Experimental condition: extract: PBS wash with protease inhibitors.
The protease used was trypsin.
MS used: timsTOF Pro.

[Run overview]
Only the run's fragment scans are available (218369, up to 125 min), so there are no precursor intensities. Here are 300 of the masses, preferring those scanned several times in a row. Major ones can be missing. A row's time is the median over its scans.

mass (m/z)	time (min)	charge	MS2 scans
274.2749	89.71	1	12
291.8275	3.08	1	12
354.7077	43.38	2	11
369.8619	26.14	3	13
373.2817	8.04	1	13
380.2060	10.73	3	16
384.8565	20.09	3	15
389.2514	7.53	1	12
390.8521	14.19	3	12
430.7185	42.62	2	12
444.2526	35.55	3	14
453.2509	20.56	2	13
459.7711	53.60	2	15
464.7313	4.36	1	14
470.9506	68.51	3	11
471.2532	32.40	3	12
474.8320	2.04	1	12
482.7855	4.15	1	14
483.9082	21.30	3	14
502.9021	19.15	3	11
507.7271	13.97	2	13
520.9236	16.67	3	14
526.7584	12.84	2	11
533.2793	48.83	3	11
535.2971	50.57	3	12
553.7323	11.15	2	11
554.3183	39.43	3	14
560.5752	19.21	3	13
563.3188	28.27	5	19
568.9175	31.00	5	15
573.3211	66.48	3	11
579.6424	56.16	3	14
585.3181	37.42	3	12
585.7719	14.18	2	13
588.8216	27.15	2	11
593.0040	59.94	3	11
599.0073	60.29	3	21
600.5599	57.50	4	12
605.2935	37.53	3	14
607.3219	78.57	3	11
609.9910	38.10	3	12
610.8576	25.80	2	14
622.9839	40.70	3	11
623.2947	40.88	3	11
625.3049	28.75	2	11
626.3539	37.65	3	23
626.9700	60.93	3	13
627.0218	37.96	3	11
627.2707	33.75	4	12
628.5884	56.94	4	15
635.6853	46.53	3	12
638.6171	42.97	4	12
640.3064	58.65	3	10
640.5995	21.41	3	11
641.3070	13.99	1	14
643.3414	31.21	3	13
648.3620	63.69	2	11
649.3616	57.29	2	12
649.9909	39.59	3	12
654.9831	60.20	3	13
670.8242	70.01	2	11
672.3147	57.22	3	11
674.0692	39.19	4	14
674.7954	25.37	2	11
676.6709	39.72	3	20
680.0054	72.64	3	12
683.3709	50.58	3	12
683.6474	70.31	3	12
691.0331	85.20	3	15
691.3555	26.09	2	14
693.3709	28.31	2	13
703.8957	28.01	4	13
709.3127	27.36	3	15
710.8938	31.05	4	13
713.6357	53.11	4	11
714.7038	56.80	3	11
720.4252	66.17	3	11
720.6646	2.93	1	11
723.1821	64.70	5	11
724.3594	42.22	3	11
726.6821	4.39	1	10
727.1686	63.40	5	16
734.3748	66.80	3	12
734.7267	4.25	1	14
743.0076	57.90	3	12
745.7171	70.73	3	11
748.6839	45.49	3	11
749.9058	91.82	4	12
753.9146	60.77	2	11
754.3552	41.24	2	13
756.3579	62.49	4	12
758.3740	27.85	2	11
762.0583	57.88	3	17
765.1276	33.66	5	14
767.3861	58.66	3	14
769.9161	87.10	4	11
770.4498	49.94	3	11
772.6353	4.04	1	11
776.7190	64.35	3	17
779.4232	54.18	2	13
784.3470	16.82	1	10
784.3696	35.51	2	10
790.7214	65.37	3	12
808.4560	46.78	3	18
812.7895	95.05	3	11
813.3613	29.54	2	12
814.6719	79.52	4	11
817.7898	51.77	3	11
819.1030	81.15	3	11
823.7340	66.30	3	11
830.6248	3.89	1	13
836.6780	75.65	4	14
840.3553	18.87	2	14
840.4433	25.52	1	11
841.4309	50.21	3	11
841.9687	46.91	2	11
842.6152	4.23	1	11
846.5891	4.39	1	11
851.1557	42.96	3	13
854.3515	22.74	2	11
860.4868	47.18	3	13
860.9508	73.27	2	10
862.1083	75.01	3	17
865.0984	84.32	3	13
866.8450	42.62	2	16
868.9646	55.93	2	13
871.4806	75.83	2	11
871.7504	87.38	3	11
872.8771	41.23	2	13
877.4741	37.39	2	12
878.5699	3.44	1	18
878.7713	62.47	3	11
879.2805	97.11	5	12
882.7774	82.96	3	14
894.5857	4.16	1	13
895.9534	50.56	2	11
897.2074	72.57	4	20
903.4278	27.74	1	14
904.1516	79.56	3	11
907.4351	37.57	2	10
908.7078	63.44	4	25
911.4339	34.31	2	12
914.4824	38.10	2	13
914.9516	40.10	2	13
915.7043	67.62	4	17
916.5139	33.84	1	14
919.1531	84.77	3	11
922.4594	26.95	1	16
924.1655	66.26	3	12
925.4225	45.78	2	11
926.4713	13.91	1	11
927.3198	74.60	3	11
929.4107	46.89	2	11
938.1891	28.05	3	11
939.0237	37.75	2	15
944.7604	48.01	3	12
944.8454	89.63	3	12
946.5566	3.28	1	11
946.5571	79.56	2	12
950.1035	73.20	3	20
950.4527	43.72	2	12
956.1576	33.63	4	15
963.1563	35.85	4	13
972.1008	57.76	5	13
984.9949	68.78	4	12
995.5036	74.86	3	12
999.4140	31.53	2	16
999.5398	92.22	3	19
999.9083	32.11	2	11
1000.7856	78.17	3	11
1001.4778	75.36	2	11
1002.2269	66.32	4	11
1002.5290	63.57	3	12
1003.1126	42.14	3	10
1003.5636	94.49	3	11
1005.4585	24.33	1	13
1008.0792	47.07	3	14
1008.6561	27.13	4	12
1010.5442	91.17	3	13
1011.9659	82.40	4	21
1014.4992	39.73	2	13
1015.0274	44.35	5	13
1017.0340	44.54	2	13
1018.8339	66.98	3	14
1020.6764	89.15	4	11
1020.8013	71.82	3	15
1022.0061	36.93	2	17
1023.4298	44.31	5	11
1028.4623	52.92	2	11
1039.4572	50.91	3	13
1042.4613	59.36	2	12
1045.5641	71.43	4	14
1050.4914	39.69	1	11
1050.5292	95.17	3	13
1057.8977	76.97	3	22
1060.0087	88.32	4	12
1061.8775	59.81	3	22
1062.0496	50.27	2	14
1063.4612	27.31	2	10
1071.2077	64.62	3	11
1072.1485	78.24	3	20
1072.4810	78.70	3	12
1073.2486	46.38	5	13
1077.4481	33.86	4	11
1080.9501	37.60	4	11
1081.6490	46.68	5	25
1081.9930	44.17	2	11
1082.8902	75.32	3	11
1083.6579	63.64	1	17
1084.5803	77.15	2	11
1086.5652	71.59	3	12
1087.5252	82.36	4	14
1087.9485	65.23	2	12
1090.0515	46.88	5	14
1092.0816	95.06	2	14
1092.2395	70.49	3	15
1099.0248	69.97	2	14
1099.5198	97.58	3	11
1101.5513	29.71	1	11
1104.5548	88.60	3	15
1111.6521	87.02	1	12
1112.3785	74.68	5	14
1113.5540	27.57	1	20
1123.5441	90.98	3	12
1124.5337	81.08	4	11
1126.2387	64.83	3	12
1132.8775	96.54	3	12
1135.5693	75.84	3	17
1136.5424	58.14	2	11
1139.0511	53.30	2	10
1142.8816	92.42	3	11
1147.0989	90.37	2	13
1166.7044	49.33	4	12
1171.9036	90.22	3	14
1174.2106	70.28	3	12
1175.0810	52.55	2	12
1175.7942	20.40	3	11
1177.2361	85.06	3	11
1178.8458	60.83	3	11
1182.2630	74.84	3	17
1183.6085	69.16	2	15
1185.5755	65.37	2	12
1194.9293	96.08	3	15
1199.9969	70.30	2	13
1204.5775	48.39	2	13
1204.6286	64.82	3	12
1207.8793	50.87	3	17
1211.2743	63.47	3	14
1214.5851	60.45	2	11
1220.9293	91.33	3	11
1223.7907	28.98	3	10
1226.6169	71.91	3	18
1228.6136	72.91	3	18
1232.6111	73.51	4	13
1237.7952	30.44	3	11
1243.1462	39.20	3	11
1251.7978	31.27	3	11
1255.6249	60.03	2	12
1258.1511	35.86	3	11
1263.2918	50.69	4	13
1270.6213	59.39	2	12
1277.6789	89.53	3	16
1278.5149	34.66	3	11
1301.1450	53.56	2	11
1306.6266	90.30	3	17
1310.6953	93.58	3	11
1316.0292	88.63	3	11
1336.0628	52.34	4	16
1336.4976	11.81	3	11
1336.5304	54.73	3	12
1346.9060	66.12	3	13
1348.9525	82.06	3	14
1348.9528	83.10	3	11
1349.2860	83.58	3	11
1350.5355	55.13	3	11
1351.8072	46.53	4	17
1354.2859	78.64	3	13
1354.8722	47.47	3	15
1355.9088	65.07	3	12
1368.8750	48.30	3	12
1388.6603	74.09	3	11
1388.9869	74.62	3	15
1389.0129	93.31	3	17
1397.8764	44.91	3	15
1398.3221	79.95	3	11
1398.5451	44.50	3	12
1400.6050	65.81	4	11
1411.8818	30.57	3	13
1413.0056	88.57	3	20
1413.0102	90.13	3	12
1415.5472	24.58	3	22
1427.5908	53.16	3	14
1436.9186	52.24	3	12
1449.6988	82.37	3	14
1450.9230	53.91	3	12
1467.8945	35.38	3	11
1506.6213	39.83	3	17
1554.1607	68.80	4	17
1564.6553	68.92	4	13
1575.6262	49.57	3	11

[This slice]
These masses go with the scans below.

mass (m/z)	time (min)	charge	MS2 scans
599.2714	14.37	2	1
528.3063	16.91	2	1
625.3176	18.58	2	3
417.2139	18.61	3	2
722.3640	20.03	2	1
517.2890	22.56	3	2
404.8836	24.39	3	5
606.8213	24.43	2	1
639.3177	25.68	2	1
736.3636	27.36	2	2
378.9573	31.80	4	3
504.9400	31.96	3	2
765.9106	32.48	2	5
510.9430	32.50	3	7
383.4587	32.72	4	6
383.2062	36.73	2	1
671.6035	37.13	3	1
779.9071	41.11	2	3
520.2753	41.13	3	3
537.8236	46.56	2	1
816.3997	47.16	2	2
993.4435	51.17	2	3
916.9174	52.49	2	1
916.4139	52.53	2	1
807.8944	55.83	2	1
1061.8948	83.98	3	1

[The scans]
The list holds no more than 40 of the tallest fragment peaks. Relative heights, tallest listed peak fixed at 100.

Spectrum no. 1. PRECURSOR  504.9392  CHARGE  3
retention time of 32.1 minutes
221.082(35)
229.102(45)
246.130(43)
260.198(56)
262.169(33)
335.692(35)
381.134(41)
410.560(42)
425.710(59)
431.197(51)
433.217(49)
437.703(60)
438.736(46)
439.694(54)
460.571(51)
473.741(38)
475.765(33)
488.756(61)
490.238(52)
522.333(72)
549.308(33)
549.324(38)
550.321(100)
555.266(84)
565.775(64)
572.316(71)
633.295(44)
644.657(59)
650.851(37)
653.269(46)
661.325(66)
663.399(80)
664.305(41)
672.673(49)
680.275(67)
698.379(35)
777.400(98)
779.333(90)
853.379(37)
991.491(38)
Peaks accounted for: nothing assigned
Interpretation: no confident match

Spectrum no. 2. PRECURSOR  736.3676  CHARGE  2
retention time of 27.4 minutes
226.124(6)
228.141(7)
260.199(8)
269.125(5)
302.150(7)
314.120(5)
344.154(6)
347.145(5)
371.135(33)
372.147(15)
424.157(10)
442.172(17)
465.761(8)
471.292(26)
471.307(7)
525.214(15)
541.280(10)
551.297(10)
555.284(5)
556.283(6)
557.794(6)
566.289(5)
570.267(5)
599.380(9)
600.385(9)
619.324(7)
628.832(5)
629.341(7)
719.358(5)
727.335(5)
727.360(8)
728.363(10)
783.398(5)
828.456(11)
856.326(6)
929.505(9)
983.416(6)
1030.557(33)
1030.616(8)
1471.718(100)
Peaks accounted for: y2 at 260.199, b3 at 314.120, b4 at 371.135, b5-H2O at 424.157, b5 at 442.172, y4 at 471.292, b6-H2O at 525.214, y11++ at 551.297, y5 at 599.380, y13-H2O++ at 619.324, parent-H2O++ at 727.360, y8 at 828.456, y9 at 929.505, b11-H2O at 983.416, y10 at 1030.557, parent at 1471.718
Interpretation: [Formyl]-MGPGATTGGDKPNLK - 85%

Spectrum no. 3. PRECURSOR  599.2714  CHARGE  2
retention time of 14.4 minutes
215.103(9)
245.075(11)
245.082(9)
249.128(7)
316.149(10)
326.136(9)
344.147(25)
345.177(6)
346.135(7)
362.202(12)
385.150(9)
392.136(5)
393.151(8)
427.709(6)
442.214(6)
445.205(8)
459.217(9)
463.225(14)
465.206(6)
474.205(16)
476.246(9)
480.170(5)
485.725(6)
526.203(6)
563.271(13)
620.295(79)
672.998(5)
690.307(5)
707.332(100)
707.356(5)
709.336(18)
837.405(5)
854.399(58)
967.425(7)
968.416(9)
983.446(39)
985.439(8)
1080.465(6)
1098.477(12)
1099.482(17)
Peaks accounted for: b2 at 215.103, int DE at 245.075, a3 at 316.149, b3-H2O at 326.136, b3 at 344.147, y3-NH3 at 345.177, int SGSN at 346.135, y3 at 362.202, y8++ at 427.709, y4-NH3 at 459.217, y4 at 476.246, y5 at 563.271, y6 at 620.295, y7-NH3 at 690.307, y7 at 707.332, y8 at 854.399, y9 at 983.446, y10-H2O at 1080.465, y10 at 1098.477
Interpretation: VDEFSGSNQSK - 99%

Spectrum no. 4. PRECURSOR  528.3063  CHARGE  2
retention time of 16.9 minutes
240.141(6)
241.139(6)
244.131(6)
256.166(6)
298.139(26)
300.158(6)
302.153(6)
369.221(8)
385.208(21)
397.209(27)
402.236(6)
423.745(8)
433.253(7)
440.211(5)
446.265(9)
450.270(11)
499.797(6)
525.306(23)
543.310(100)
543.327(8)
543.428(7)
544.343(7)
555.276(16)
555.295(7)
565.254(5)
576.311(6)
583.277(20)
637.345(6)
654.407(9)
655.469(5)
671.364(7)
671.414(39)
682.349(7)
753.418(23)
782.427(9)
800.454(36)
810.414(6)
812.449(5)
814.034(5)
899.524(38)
Peaks accounted for: b3 at 256.166, int PEA at 298.139, int EAV at 300.158, b4 at 385.208, b8-NH3++ at 397.209, y4 at 446.265, y8++ at 450.270, y9++ at 499.797, y5-H2O at 525.306, y5 at 543.310, y6 at 671.414, y7-H2O at 782.427, y7 at 800.454, y8 at 899.524
Interpretation: GVVEKPEAVK - 99%

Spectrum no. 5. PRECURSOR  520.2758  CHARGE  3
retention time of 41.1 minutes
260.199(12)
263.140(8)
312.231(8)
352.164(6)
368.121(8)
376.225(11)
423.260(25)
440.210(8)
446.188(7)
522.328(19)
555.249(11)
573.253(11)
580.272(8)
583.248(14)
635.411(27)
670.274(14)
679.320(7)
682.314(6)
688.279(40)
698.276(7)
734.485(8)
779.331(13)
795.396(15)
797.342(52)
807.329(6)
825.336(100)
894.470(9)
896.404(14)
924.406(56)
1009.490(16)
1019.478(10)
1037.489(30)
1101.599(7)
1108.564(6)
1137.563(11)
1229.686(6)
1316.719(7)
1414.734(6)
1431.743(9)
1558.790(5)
Peaks accounted for: y2 at 260.199, int VY at 263.140, int VIV at 312.231, int DHV at 352.164, int DDH at 368.121, int IVY at 376.225, y3 at 423.260, b4-H2O at 440.210, int DSKD at 446.188, y4 at 522.328, b5 at 573.253, y5 at 635.411, b6-H2O at 670.274, b6 at 688.279, y6 at 734.485, a7 at 797.342, b7-H2O at 807.329, b7 at 825.336, a8 at 896.404, b8 at 924.406, a9 at 1009.490, b9-H2O at 1019.478, b9 at 1037.489, y9 at 1101.599, y10 at 1229.686, y11 at 1316.719, y12 at 1431.743
Interpretation: [Formyl]-VDSKDDHVIVYLK - 90%

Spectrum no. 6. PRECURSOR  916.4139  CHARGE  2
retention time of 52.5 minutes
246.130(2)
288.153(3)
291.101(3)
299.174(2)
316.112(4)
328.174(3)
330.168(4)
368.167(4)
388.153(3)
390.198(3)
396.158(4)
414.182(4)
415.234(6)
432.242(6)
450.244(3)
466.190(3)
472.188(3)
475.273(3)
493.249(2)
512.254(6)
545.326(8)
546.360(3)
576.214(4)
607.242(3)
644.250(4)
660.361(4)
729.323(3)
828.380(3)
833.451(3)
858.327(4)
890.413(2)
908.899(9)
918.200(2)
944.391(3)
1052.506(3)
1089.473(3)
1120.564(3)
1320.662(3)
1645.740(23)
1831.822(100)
Peaks accounted for: y4 at 432.242, b4 at 512.254, y5 at 545.326, y6 at 660.361, y15 at 1645.740, parent at 1831.822
Interpretation: WPEVDDDSIDDLGEVK - 90%

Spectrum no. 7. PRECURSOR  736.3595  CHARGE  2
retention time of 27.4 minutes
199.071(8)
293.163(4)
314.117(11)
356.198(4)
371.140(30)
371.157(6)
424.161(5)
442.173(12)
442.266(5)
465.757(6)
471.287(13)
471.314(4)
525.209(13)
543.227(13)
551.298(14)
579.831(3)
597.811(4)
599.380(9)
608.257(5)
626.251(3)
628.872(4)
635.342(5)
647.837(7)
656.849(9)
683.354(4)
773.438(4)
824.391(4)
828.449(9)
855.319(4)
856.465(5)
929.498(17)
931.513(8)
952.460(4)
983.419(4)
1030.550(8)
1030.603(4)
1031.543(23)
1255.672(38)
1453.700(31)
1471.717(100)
Same precursor as scan 2 and at about the same time. The peaks in common include scan 2's b4, b5, y4, y5, y8, y9, y10 and y11++.
Peaks accounted for: b3 at 314.117, b4 at 371.140, b5-H2O at 424.161, b5 at 442.173, y4 at 471.287, b6-H2O at 525.209, b6 at 543.227, y11++ at 551.298, y5 at 599.380, b7-H2O at 626.251, y14-H2O++ at 647.837, y14++ at 656.849, y8 at 828.449, b10-H2O at 855.319, y9 at 929.498, b11-H2O at 983.419, y10 at 1030.550, y13 at 1255.672, parent at 1471.717
Interpretation: [Formyl]-MGPGATTGGDKPNLK - 90%

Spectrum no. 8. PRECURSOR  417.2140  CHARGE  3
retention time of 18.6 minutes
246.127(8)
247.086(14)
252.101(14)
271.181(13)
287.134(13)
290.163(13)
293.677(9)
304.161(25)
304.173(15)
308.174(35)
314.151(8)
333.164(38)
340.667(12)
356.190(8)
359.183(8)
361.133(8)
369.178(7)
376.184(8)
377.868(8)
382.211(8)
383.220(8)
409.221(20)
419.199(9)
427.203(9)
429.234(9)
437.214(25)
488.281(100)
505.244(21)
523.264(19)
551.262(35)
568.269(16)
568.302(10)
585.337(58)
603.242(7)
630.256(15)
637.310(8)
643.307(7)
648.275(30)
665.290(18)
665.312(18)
Peaks accounted for: y2-NH3 at 287.134, b3-H2O at 290.163, y2 at 304.161, b3 at 308.174, a4 at 409.221, b4-H2O at 419.199, b4 at 437.214, y4 at 488.281, a5 at 523.264, b5 at 551.262, y5-NH3 at 568.302, y5 at 585.337, b6-NH3 at 648.275, b6 at 665.290
Interpretation: GHLENNPALER - 98%

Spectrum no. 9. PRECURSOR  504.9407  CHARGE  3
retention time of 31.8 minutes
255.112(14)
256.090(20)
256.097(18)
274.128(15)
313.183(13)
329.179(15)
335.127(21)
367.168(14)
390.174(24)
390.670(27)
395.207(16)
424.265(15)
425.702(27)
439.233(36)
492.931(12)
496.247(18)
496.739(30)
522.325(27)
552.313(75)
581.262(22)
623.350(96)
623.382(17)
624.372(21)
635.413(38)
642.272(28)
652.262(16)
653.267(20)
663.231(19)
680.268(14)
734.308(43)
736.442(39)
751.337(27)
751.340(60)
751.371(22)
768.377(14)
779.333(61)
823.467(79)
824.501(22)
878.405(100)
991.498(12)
Peaks accounted for: b7++ at 390.174, b9++ at 496.247, y4 at 522.325, y5 at 635.413, b6 at 642.272, a7 at 751.337, b7 at 779.333, b8 at 878.405, b9 at 991.498
Interpretation: VDSKDD[Dehydrated]HVIVYLK - 10%; VDSKD[Dehydrated]DHVIVYLK - 10%; VD[Dehydrated]SKDDHVIVYLK - 10%; VDS[Dehydrated]KDDHVIVYLK - 5%

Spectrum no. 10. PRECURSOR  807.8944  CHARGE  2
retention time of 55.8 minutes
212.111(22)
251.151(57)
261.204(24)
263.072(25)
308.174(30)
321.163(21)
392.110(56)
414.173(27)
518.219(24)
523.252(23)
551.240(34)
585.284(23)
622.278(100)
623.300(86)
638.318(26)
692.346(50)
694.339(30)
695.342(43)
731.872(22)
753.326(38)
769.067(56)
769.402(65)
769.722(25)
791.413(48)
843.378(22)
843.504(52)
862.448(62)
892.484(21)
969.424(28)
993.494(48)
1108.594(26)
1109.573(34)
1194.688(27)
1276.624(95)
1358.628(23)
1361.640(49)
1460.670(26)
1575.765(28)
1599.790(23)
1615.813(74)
Peaks accounted for: a5 at 523.252, b5 at 551.240, b6 at 622.278, y12++ at 638.318, y6 at 692.346, b7 at 753.326, y7 at 791.413, y8 at 862.448, y9 at 993.494
Interpretation: [Gln->pyro-Glu]-QDLPNAMAVSELTDK - 90%

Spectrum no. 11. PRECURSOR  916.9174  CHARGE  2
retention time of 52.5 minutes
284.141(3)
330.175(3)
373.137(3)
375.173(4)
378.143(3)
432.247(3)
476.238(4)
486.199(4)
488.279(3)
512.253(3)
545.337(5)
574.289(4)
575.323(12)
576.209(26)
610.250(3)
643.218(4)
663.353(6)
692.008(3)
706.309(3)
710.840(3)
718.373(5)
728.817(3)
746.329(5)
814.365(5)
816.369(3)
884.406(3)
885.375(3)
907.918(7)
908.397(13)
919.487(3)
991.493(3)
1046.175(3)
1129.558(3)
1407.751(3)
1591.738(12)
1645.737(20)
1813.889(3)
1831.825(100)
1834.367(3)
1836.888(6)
Peaks accounted for: b2 at 284.141, y4 at 432.247, b4 at 512.253, y5 at 545.337, y15-H2O++ at 814.365, parent-NH3++ at 907.918, y15 at 1645.737, parent at 1831.825
Interpretation: WPEVDDDSIDDLGEVK with an M+1 precursor - 85%

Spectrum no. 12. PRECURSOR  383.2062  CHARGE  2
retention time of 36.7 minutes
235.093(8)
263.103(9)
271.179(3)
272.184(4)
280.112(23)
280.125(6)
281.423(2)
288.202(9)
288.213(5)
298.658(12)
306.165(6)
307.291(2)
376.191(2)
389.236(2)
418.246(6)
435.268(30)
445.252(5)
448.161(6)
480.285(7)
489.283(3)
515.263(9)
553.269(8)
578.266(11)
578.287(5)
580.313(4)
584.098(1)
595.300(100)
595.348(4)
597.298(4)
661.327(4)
Peaks accounted for: nothing assigned
Interpretation: unknown

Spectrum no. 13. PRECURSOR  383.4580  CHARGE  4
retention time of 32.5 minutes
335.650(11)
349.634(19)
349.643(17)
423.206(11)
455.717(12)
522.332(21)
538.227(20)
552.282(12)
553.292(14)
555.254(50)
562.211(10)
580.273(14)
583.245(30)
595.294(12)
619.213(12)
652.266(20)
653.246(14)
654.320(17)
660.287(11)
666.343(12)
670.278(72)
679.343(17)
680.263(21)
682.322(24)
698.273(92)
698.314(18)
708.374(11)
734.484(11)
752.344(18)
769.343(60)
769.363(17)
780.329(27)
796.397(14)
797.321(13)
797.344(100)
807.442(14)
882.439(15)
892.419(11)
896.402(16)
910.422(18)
Relative to scan 5, this peptide measures about 28.00 Da lighter. Shared peaks include that scan's y4 and y6. Moved by the same mass: that scan's b6 to 660.287, b7 to 797.344, b8 to 896.402.
Peaks accounted for: y4 at 522.332, b6 at 660.287, y6 at 734.484, b7-NH3 at 780.329, b7 at 797.344, b8 at 896.402
Interpretation: VDSKDDHVIVYLK - 90%

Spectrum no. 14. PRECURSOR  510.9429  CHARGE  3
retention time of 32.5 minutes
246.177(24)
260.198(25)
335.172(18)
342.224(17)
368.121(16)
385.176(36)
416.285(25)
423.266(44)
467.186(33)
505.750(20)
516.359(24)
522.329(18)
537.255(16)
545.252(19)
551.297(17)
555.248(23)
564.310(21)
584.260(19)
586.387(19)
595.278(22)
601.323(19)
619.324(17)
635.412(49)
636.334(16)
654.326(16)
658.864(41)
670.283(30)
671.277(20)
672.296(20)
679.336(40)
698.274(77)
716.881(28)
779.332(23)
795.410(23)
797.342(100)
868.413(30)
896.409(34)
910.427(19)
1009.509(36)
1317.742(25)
The same neutral mass as scan 13, in a different charge state and at about the same time. Recurring here: that scan's b7, b8 and y4.
Peaks accounted for: y2 at 260.198, int DDH at 368.121, y3 at 423.266, int DDHV at 467.186, y4 at 522.329, b5 at 545.252, y9++ at 551.297, y5 at 635.412, y11++ at 658.864, b7-H2O at 779.332, b7 at 797.342, a8 at 868.413, b8 at 896.409, b9 at 1009.509
Interpretation: VDSKDDHVIVYLK - 99%

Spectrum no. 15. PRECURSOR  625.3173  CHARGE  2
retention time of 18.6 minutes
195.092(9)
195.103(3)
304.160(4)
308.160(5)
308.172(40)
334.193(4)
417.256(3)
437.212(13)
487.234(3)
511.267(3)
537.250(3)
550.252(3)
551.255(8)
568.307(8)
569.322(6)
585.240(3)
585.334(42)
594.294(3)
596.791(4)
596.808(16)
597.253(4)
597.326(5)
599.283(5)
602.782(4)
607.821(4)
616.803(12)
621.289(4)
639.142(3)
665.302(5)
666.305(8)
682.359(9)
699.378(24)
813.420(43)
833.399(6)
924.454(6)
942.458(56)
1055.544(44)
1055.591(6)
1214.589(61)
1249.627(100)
Same neutral mass as scan 8, at another charge and at about the same time. Shared peaks include that scan's b3, b4, b5, b6, y2 and y5.
Peaks accounted for: y2 at 304.160, b3 at 308.172, b4 at 437.212, b5 at 551.255, y5-NH3 at 568.307, y5 at 585.334, y10++ at 596.808, parent-NH3++ at 616.803, b6 at 665.302, y6-NH3 at 682.359, y6 at 699.378, y7 at 813.420, b8 at 833.399, y8-H2O at 924.454, y8 at 942.458, y9 at 1055.544, parent at 1249.627
Interpretation: GHLENNPALER - 99%

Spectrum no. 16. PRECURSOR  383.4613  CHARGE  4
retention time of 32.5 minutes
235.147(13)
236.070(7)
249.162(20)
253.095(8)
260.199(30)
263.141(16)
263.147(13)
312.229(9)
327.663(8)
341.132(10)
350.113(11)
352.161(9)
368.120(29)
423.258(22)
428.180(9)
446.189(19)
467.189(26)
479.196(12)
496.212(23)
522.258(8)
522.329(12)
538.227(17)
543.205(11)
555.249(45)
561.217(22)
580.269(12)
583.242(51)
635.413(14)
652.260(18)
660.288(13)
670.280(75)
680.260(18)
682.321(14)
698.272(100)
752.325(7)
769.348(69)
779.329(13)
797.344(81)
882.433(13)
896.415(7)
The same neutral mass as scan 14, at another charge and at about the same time. Recurring here: that scan's b7, b8, y2, y3, y4 and y5.
Peaks accounted for: y2 at 260.199, int VIV at 312.229, int DHV at 352.161, int DDH at 368.120, y3 at 423.258, int DSKD at 446.189, int DDHV at 467.189, y4 at 522.329, y5 at 635.413, b6 at 660.288, a7 at 769.348, b7-H2O at 779.329, b7 at 797.344, b8 at 896.415
Interpretation: VDSKDDHVIVYLK - 99%

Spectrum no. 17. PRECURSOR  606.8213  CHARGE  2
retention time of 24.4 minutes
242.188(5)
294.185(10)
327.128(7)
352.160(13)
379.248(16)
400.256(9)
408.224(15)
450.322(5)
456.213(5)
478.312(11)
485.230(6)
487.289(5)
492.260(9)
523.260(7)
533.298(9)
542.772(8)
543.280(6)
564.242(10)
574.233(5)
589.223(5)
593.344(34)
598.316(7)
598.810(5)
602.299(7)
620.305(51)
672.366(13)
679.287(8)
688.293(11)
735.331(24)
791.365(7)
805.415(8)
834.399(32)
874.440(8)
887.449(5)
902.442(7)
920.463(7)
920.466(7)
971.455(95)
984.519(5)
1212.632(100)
Peaks accounted for: b2 at 242.188, y2 at 294.185, int PDN at 327.128, int HVD at 352.160, b3 at 379.248, y3 at 408.224, a4 at 450.322, b4 at 478.312, y4 at 523.260, y9++ at 542.772, b5 at 593.344, parent-NH3++ at 598.316, y5-H2O at 602.299, y5 at 620.305, y6 at 735.331, b7 at 805.415, y7 at 834.399, b8-NH3 at 902.442, y8 at 971.455, parent at 1212.632
Interpretation: KLHVDPDNFK - 99%

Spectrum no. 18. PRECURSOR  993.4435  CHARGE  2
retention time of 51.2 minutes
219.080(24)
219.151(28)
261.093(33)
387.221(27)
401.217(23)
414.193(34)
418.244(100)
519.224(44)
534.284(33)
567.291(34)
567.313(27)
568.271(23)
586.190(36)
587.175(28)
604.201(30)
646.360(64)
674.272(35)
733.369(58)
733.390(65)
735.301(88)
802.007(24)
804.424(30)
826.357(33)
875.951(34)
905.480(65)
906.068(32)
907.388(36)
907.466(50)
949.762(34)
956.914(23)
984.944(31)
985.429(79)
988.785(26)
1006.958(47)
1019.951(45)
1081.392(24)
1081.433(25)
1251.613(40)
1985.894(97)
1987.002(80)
Peaks accounted for: y4-NH3 at 401.217, y4 at 418.244, b6-H2O at 604.201, y6 at 646.360, y14++ at 733.369, y7 at 733.390, b7 at 735.301, y8 at 804.424, y9 at 905.480, parent-NH3++ at 984.944, b10 at 1081.433, y12 at 1251.613, parent at 1985.894
Interpretation: AC[Carbamidomethyl]SDSTLSQMTASLDSVGR - 90%

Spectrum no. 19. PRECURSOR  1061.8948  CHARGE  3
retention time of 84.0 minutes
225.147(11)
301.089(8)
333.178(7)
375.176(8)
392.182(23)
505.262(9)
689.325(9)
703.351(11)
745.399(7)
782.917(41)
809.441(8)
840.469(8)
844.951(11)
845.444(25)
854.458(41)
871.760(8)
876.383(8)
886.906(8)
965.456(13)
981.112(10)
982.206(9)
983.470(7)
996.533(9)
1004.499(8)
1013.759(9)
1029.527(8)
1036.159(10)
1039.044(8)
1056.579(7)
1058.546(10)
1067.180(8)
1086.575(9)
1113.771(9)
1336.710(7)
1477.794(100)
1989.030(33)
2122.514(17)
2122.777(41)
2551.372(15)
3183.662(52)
Peaks accounted for: b3 at 392.182, b4 at 505.262, y15++ at 782.917, b15-H2O++ at 844.951, b15-NH3++ at 845.444, b19-H2O++ at 1029.527, b20-NH3++ at 1086.575, y14 at 1477.794, b18 at 1989.030, y24 at 2551.372
Interpretation: EVYLQDSFKPLVSISPNASLYDAVSSLLK - 60%

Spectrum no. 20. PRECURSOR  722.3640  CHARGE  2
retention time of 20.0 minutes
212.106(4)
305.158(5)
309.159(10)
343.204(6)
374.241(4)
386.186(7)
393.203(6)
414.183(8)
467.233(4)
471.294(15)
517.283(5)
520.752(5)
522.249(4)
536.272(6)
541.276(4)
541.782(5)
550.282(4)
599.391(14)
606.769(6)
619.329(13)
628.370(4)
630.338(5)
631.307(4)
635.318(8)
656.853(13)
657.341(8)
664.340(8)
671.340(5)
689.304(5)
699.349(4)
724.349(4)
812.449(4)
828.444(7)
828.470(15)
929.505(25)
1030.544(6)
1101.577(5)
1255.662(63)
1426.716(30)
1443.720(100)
Relative to scan 7, the neutral mass is about 27.99 Da lighter. Shared peaks include scan 7's y4, y5, y9, y10, y13 and y14++. Shifted by that mass: that scan's b5 to 414.183.
Peaks accounted for: int GPG at 212.106, y3 at 374.241, a5 at 386.186, b5 at 414.183, y4 at 471.294, y5 at 599.391, y13-H2O++ at 619.329, y14++ at 656.853, y8 at 828.470, y9 at 929.505, y10 at 1030.544, y11 at 1101.577, y13 at 1255.662
Interpretation: MGPGATTGGDKPNLK - 99%

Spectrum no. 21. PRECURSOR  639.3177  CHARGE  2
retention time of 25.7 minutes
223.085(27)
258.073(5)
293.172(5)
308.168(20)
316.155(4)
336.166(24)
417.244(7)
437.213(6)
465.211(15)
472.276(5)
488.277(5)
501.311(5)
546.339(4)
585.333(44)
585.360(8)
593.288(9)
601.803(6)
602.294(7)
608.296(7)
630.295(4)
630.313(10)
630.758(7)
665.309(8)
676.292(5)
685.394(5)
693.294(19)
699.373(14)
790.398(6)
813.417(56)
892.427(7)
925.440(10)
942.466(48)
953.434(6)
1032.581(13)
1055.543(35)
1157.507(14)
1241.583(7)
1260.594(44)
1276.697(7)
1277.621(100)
Compared with scan 8, this peptide measures about 28.00 Da heavier. The peaks in common include that scan's y4 and y5. Shifted by that mass: scan 8's b3 to 336.166, b4 to 465.211, b6 to 693.294.
Peaks accounted for: b2 at 223.085, y5++ at 293.172, a3 at 308.168, b3 at 336.166, y3 at 417.244, a4 at 437.213, b4 at 465.211, y4 at 488.277, y5 at 585.333, parent-H2O++ at 630.313, b6 at 693.294, y6 at 699.373, y7 at 813.417, y8-NH3 at 925.440, y8 at 942.466, y9 at 1055.543, parent at 1277.621
Interpretation: [Formyl]-GHLENNPALER - 85%

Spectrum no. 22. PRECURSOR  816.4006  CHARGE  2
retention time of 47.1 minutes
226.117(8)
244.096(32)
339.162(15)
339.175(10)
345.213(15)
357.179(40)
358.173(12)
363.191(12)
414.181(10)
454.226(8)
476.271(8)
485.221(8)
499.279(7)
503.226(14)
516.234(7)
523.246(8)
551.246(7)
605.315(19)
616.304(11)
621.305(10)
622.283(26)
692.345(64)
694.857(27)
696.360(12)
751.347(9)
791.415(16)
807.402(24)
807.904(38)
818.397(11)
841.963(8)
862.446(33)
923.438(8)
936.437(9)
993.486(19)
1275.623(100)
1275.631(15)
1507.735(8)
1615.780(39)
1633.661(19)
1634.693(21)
Compared with scan 10, the neutral mass is about 17.01 Da heavier. The peaks in common include that scan's y6, y7, y8 and y9.
Peaks accounted for: b2 at 244.096, b3-H2O at 339.162, b3 at 357.179, y3 at 363.191, int PNAM at 414.181, b4 at 454.226, y4 at 476.271, b5-NH3 at 551.246, y5 at 605.315, b6-H2O at 621.305, b6-NH3 at 622.283, y6 at 692.345, y13++ at 694.857, y7 at 791.415, parent-H2O++ at 807.402, parent-H2O++ 13C at 807.904, y8 at 862.446, b9-NH3 at 923.438, y9 at 993.486, y12 at 1275.623
Interpretation: QDLPNAMAVSELTDK - 99%

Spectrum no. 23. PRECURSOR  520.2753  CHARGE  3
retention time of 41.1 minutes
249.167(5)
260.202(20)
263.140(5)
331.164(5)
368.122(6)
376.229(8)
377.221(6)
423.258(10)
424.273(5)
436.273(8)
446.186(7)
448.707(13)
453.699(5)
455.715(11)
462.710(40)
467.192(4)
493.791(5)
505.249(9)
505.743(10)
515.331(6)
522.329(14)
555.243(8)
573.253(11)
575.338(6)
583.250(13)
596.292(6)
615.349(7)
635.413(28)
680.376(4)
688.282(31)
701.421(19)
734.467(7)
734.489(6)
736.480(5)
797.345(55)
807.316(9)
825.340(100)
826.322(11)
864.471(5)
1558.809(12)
Same precursor as scan 5 and at about the same time. Shared peaks include scan 5's b5, b6, b7, y3, y4, y5 and y6.
Peaks accounted for: int VY at 263.140, int DSK at 331.164, int DDH at 368.122, y3 at 423.258, y7++ at 436.273, int DSKD at 446.186, b8-H2O++ at 453.699, b8++ at 462.710, int DDHV at 467.192, y8++ at 493.791, y4 at 522.329, b5-H2O at 555.243, b5 at 573.253, y10++ at 615.349, y5 at 635.413, b6 at 688.282, y6 at 734.489, a7 at 797.345, b7-H2O at 807.316, b7 at 825.340, parent at 1558.809
Interpretation: [Formyl]-VDSKDDHVIVYLK - 90%

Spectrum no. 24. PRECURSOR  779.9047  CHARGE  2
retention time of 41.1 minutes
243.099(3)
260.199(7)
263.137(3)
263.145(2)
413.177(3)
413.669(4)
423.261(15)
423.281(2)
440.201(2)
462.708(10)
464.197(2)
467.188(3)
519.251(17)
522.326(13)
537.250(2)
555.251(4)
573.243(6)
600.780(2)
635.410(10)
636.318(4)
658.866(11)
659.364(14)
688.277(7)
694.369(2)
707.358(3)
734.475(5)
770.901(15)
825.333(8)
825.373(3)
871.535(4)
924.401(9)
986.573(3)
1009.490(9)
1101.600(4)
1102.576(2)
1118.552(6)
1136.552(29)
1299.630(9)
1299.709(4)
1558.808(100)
The same neutral mass as scan 23, at another charge and at about the same time. Recurring here: scan 23's b5, b6, b7, b8++, y3, y4, y5 and y6.
Peaks accounted for: b2 at 243.099, y2 at 260.199, int VY at 263.137, b7++ at 413.177, y3 at 423.261, b8++ at 462.708, int DDHV at 467.188, b9++ at 519.251, y4 at 522.326, b5-H2O at 555.251, b5 at 573.243, y5 at 635.410, y11++ at 658.866, y11++ 13C at 659.364, b6 at 688.277, y6 at 734.475, parent-H2O++ at 770.901, b7 at 825.333, y7 at 871.535, b8 at 924.401, y8 at 986.573, y9 at 1101.600, b10-H2O at 1118.552, b10 at 1136.552, b11 at 1299.630, y11-NH3 at 1299.709, parent at 1558.808
Interpretation: [Formyl]-VDSKDDHVIVYLK - 85%

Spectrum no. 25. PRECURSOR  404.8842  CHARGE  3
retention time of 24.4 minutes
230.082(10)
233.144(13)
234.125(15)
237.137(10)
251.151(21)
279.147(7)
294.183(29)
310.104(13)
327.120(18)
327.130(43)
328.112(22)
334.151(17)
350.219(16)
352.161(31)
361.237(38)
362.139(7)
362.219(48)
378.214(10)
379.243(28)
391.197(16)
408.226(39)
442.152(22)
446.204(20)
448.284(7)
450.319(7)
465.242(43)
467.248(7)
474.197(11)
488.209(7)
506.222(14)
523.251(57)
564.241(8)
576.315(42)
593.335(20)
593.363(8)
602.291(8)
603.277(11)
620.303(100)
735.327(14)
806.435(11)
The same neutral mass as scan 17, at another charge and at about the same time. The peaks in common include that scan's b3, b5, y2, y3, y4, y5 and y6.
Peaks accounted for: int HV at 237.137, int LH at 251.151, y2 at 294.183, int PDN at 327.130, int DPD at 328.112, int LHV at 350.219, int HVD at 352.161, b3-H2O at 361.237, b3-NH3 at 362.219, b3 at 379.243, y3-NH3 at 391.197, y3 at 408.226, int LHVD at 465.242, int PDNF at 474.197, y4-NH3 at 506.222, y4 at 523.251, b5-NH3 at 576.315, b5 at 593.335, y5-H2O at 602.291, y5-NH3 at 603.277, y5 at 620.303, y6 at 735.327
Interpretation: KLHVDPDNFK - 99%

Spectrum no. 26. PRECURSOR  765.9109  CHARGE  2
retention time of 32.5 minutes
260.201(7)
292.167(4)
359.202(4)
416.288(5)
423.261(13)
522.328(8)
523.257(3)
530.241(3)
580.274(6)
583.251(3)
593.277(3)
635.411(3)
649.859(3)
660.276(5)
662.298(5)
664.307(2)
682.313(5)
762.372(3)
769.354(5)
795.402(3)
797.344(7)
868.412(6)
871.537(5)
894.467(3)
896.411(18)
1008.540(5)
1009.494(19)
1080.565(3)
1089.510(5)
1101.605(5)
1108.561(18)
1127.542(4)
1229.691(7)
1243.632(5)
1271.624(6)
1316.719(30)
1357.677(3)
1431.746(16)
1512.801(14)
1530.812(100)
Same neutral mass as scan 14, in a different charge state and at about the same time. Recurring here: scan 14's b7, b8, b9, y3, y4 and y5.
Peaks accounted for: y3 at 423.261, y4 at 522.328, y5 at 635.411, y11-H2O++ at 649.859, b6 at 660.276, b7 at 797.344, a8 at 868.412, y7 at 871.537, b8 at 896.411, b9 at 1009.494, a10 at 1080.565, y9 at 1101.605, b10 at 1108.561, y10 at 1229.691, a11 at 1243.632, b11 at 1271.624, y11 at 1316.719, y12 at 1431.746, parent at 1530.812
Interpretation: VDSKDDHVIVYLK - 99%

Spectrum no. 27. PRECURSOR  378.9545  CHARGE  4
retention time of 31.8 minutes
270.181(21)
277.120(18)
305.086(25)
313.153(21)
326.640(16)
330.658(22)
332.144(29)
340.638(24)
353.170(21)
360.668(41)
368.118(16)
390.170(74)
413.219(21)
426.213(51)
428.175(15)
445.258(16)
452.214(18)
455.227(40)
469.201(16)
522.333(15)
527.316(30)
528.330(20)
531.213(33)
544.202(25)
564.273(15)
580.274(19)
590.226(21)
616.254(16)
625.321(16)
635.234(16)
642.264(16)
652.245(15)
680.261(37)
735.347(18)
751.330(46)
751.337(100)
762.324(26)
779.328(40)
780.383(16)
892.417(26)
Peaks accounted for: nothing assigned
Interpretation: unidentified

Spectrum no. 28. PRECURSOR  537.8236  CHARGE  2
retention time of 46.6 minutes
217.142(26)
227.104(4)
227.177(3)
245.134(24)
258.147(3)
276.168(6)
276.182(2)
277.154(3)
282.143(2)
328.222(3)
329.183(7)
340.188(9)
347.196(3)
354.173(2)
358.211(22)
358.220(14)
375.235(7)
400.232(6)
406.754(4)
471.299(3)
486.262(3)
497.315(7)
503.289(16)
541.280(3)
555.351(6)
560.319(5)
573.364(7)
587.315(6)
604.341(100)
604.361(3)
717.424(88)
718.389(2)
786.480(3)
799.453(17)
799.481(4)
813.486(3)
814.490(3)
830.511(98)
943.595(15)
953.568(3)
Peaks accounted for: int LL at 227.177, b2 at 245.134, y2 at 276.168, int LIT at 328.222, int TQV at 329.183, y3-NH3 at 358.211, b3 at 358.220, y3 at 375.235, y7-H2O++ at 406.754, b4 at 471.299, y4-NH3 at 486.262, y4 at 503.289, y5-NH3 at 587.315, y5 at 604.341, y6 at 717.424, b7 at 799.481, y7-NH3 at 813.486, y7 at 830.511, y8 at 943.595
Interpretation: MLLITQVTR - 99%

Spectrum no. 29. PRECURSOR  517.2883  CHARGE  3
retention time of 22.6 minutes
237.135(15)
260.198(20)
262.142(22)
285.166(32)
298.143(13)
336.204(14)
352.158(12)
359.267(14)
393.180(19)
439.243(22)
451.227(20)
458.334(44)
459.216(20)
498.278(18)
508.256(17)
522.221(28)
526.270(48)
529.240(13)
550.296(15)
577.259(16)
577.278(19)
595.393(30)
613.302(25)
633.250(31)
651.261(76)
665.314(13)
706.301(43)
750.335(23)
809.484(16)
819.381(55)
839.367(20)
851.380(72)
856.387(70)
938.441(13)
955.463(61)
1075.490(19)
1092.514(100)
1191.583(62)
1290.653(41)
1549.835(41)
Peaks accounted for: int VH at 237.135, y2 at 260.198, b2 at 285.166, int VHV at 336.204, y3 at 359.267, b4 at 439.243, int DVHV at 451.227, y4 at 458.334, a5 at 498.278, b5-H2O at 508.256, b5 at 526.270, y5 at 595.393, b6 at 613.302, y7 at 809.484, b8-NH3 at 839.367, b8 at 856.387, b9-NH3 at 938.441, b9 at 955.463, b10-NH3 at 1075.490, b10 at 1092.514, b11 at 1191.583, b12 at 1290.653, parent at 1549.835
Interpretation: RQPGSSQDVHVVLK - 99%

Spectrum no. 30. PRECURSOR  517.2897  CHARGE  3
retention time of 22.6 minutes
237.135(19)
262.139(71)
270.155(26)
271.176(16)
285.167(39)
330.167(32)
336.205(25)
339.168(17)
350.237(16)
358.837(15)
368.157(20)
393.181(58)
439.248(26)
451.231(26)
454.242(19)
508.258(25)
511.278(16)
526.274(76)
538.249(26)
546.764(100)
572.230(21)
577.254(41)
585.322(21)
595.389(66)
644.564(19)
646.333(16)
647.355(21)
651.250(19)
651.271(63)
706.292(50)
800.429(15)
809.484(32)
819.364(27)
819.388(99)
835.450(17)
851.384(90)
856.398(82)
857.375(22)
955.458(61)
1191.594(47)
The same precursor as scan 29 and at about the same time. Shared peaks include scan 29's b2, b4, b5, b8, b9, b11, y5 and y7.
Peaks accounted for: b2 at 285.167, int VHV at 336.205, b4 at 439.248, int DVHV at 451.231, b5-H2O at 508.258, parent-H2O+++ at 511.278, b5 at 526.274, b10-NH3++ at 538.249, b10++ at 546.764, int PGSSQD at 572.230, y5 at 595.389, y7 at 809.484, b8 at 856.398, b9 at 955.458, b11 at 1191.594
Interpretation: RQPGSSQDVHVVLK - 99%

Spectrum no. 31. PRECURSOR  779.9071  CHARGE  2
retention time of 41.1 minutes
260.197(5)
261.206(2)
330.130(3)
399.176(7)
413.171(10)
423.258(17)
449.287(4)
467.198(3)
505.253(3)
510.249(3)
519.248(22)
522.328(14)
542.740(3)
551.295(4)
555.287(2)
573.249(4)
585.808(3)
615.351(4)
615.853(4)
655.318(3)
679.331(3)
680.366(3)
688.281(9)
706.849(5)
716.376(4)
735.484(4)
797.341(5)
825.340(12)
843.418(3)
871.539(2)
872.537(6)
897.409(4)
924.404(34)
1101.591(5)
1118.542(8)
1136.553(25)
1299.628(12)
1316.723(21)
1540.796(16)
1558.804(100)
Same neutral mass as scan 23, in a different charge state and at about the same time. Shared peaks include that scan's b5, b6, b7, y3, y4 and y10++.
Peaks accounted for: y2 at 260.197, b3 at 330.130, b7++ at 413.171, y3 at 423.258, int HVIV at 449.287, b9-H2O++ at 510.249, b9++ at 519.248, y4 at 522.328, y9++ at 551.295, b5 at 573.249, y10++ at 615.351, y10++ 13C at 615.853, b6 at 688.281, b12++ at 706.849, y12++ at 716.376, a7 at 797.341, b7 at 825.340, y7 at 871.539, b8 at 924.404, y9 at 1101.591, b10-H2O at 1118.542, b10 at 1136.553, b11 at 1299.628, y11 at 1316.723, parent at 1558.804
Interpretation: [Formyl]-VDSKDDHVIVYLK - 85%

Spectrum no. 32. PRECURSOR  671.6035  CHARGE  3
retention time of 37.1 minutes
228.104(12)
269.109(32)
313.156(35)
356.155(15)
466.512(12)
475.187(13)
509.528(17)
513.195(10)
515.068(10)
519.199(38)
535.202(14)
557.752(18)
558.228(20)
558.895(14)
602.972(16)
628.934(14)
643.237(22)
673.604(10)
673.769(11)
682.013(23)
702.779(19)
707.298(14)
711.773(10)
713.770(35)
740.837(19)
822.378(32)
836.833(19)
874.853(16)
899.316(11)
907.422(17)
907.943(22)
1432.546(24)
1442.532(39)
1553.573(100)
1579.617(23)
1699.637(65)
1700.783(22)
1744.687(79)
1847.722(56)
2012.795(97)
Peaks accounted for: b2 at 269.109, y2 at 313.156, y8++ at 557.752, y11++ at 707.298, b8 at 899.316, b13 at 1553.573, y14 at 1744.687, b15 at 1847.722, parent at 2012.795
Interpretation: MHSEDSPDHHDHQFFF - 55%

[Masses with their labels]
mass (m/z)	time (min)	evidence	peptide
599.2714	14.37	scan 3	VDEFSGSNQSK
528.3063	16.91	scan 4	GVVEKPEAVK
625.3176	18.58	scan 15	GHLENNPALER
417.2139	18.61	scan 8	GHLENNPALER
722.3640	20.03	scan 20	MGPGATTGGDKPNLK
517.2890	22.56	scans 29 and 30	RQPGSSQDVHVVLK
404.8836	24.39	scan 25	KLHVDPDNFK
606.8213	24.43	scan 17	KLHVDPDNFK
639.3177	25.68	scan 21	[Formyl]-GHLENNPALER
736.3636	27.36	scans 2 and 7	[Formyl]-MGPGATTGGDKPNLK
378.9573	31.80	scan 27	unknown
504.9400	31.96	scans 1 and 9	VDSKDD[Dehydrated]HVIVYLK (only a guess)
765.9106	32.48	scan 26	VDSKDDHVIVYLK
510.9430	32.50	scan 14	VDSKDDHVIVYLK
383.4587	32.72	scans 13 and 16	VDSKDDHVIVYLK
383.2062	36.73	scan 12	unknown
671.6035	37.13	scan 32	MHSEDSPDHHDHQFFF (uncertain)
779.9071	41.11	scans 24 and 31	[Formyl]-VDSKDDHVIVYLK
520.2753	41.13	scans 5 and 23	[Formyl]-VDSKDDHVIVYLK
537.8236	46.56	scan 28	MLLITQVTR
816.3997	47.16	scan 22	QDLPNAMAVSELTDK
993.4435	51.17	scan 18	AC[Carbamidomethyl]SDSTLSQMTASLDSVGR
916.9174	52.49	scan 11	WPEVDDDSIDDLGEVK with an M+1 precursor
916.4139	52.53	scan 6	WPEVDDDSIDDLGEVK
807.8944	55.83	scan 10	[Gln->pyro-Glu]-QDLPNAMAVSELTDK
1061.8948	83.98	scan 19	EVYLQDSFKPLVSISPNASLYDAVSSLLK (uncertain)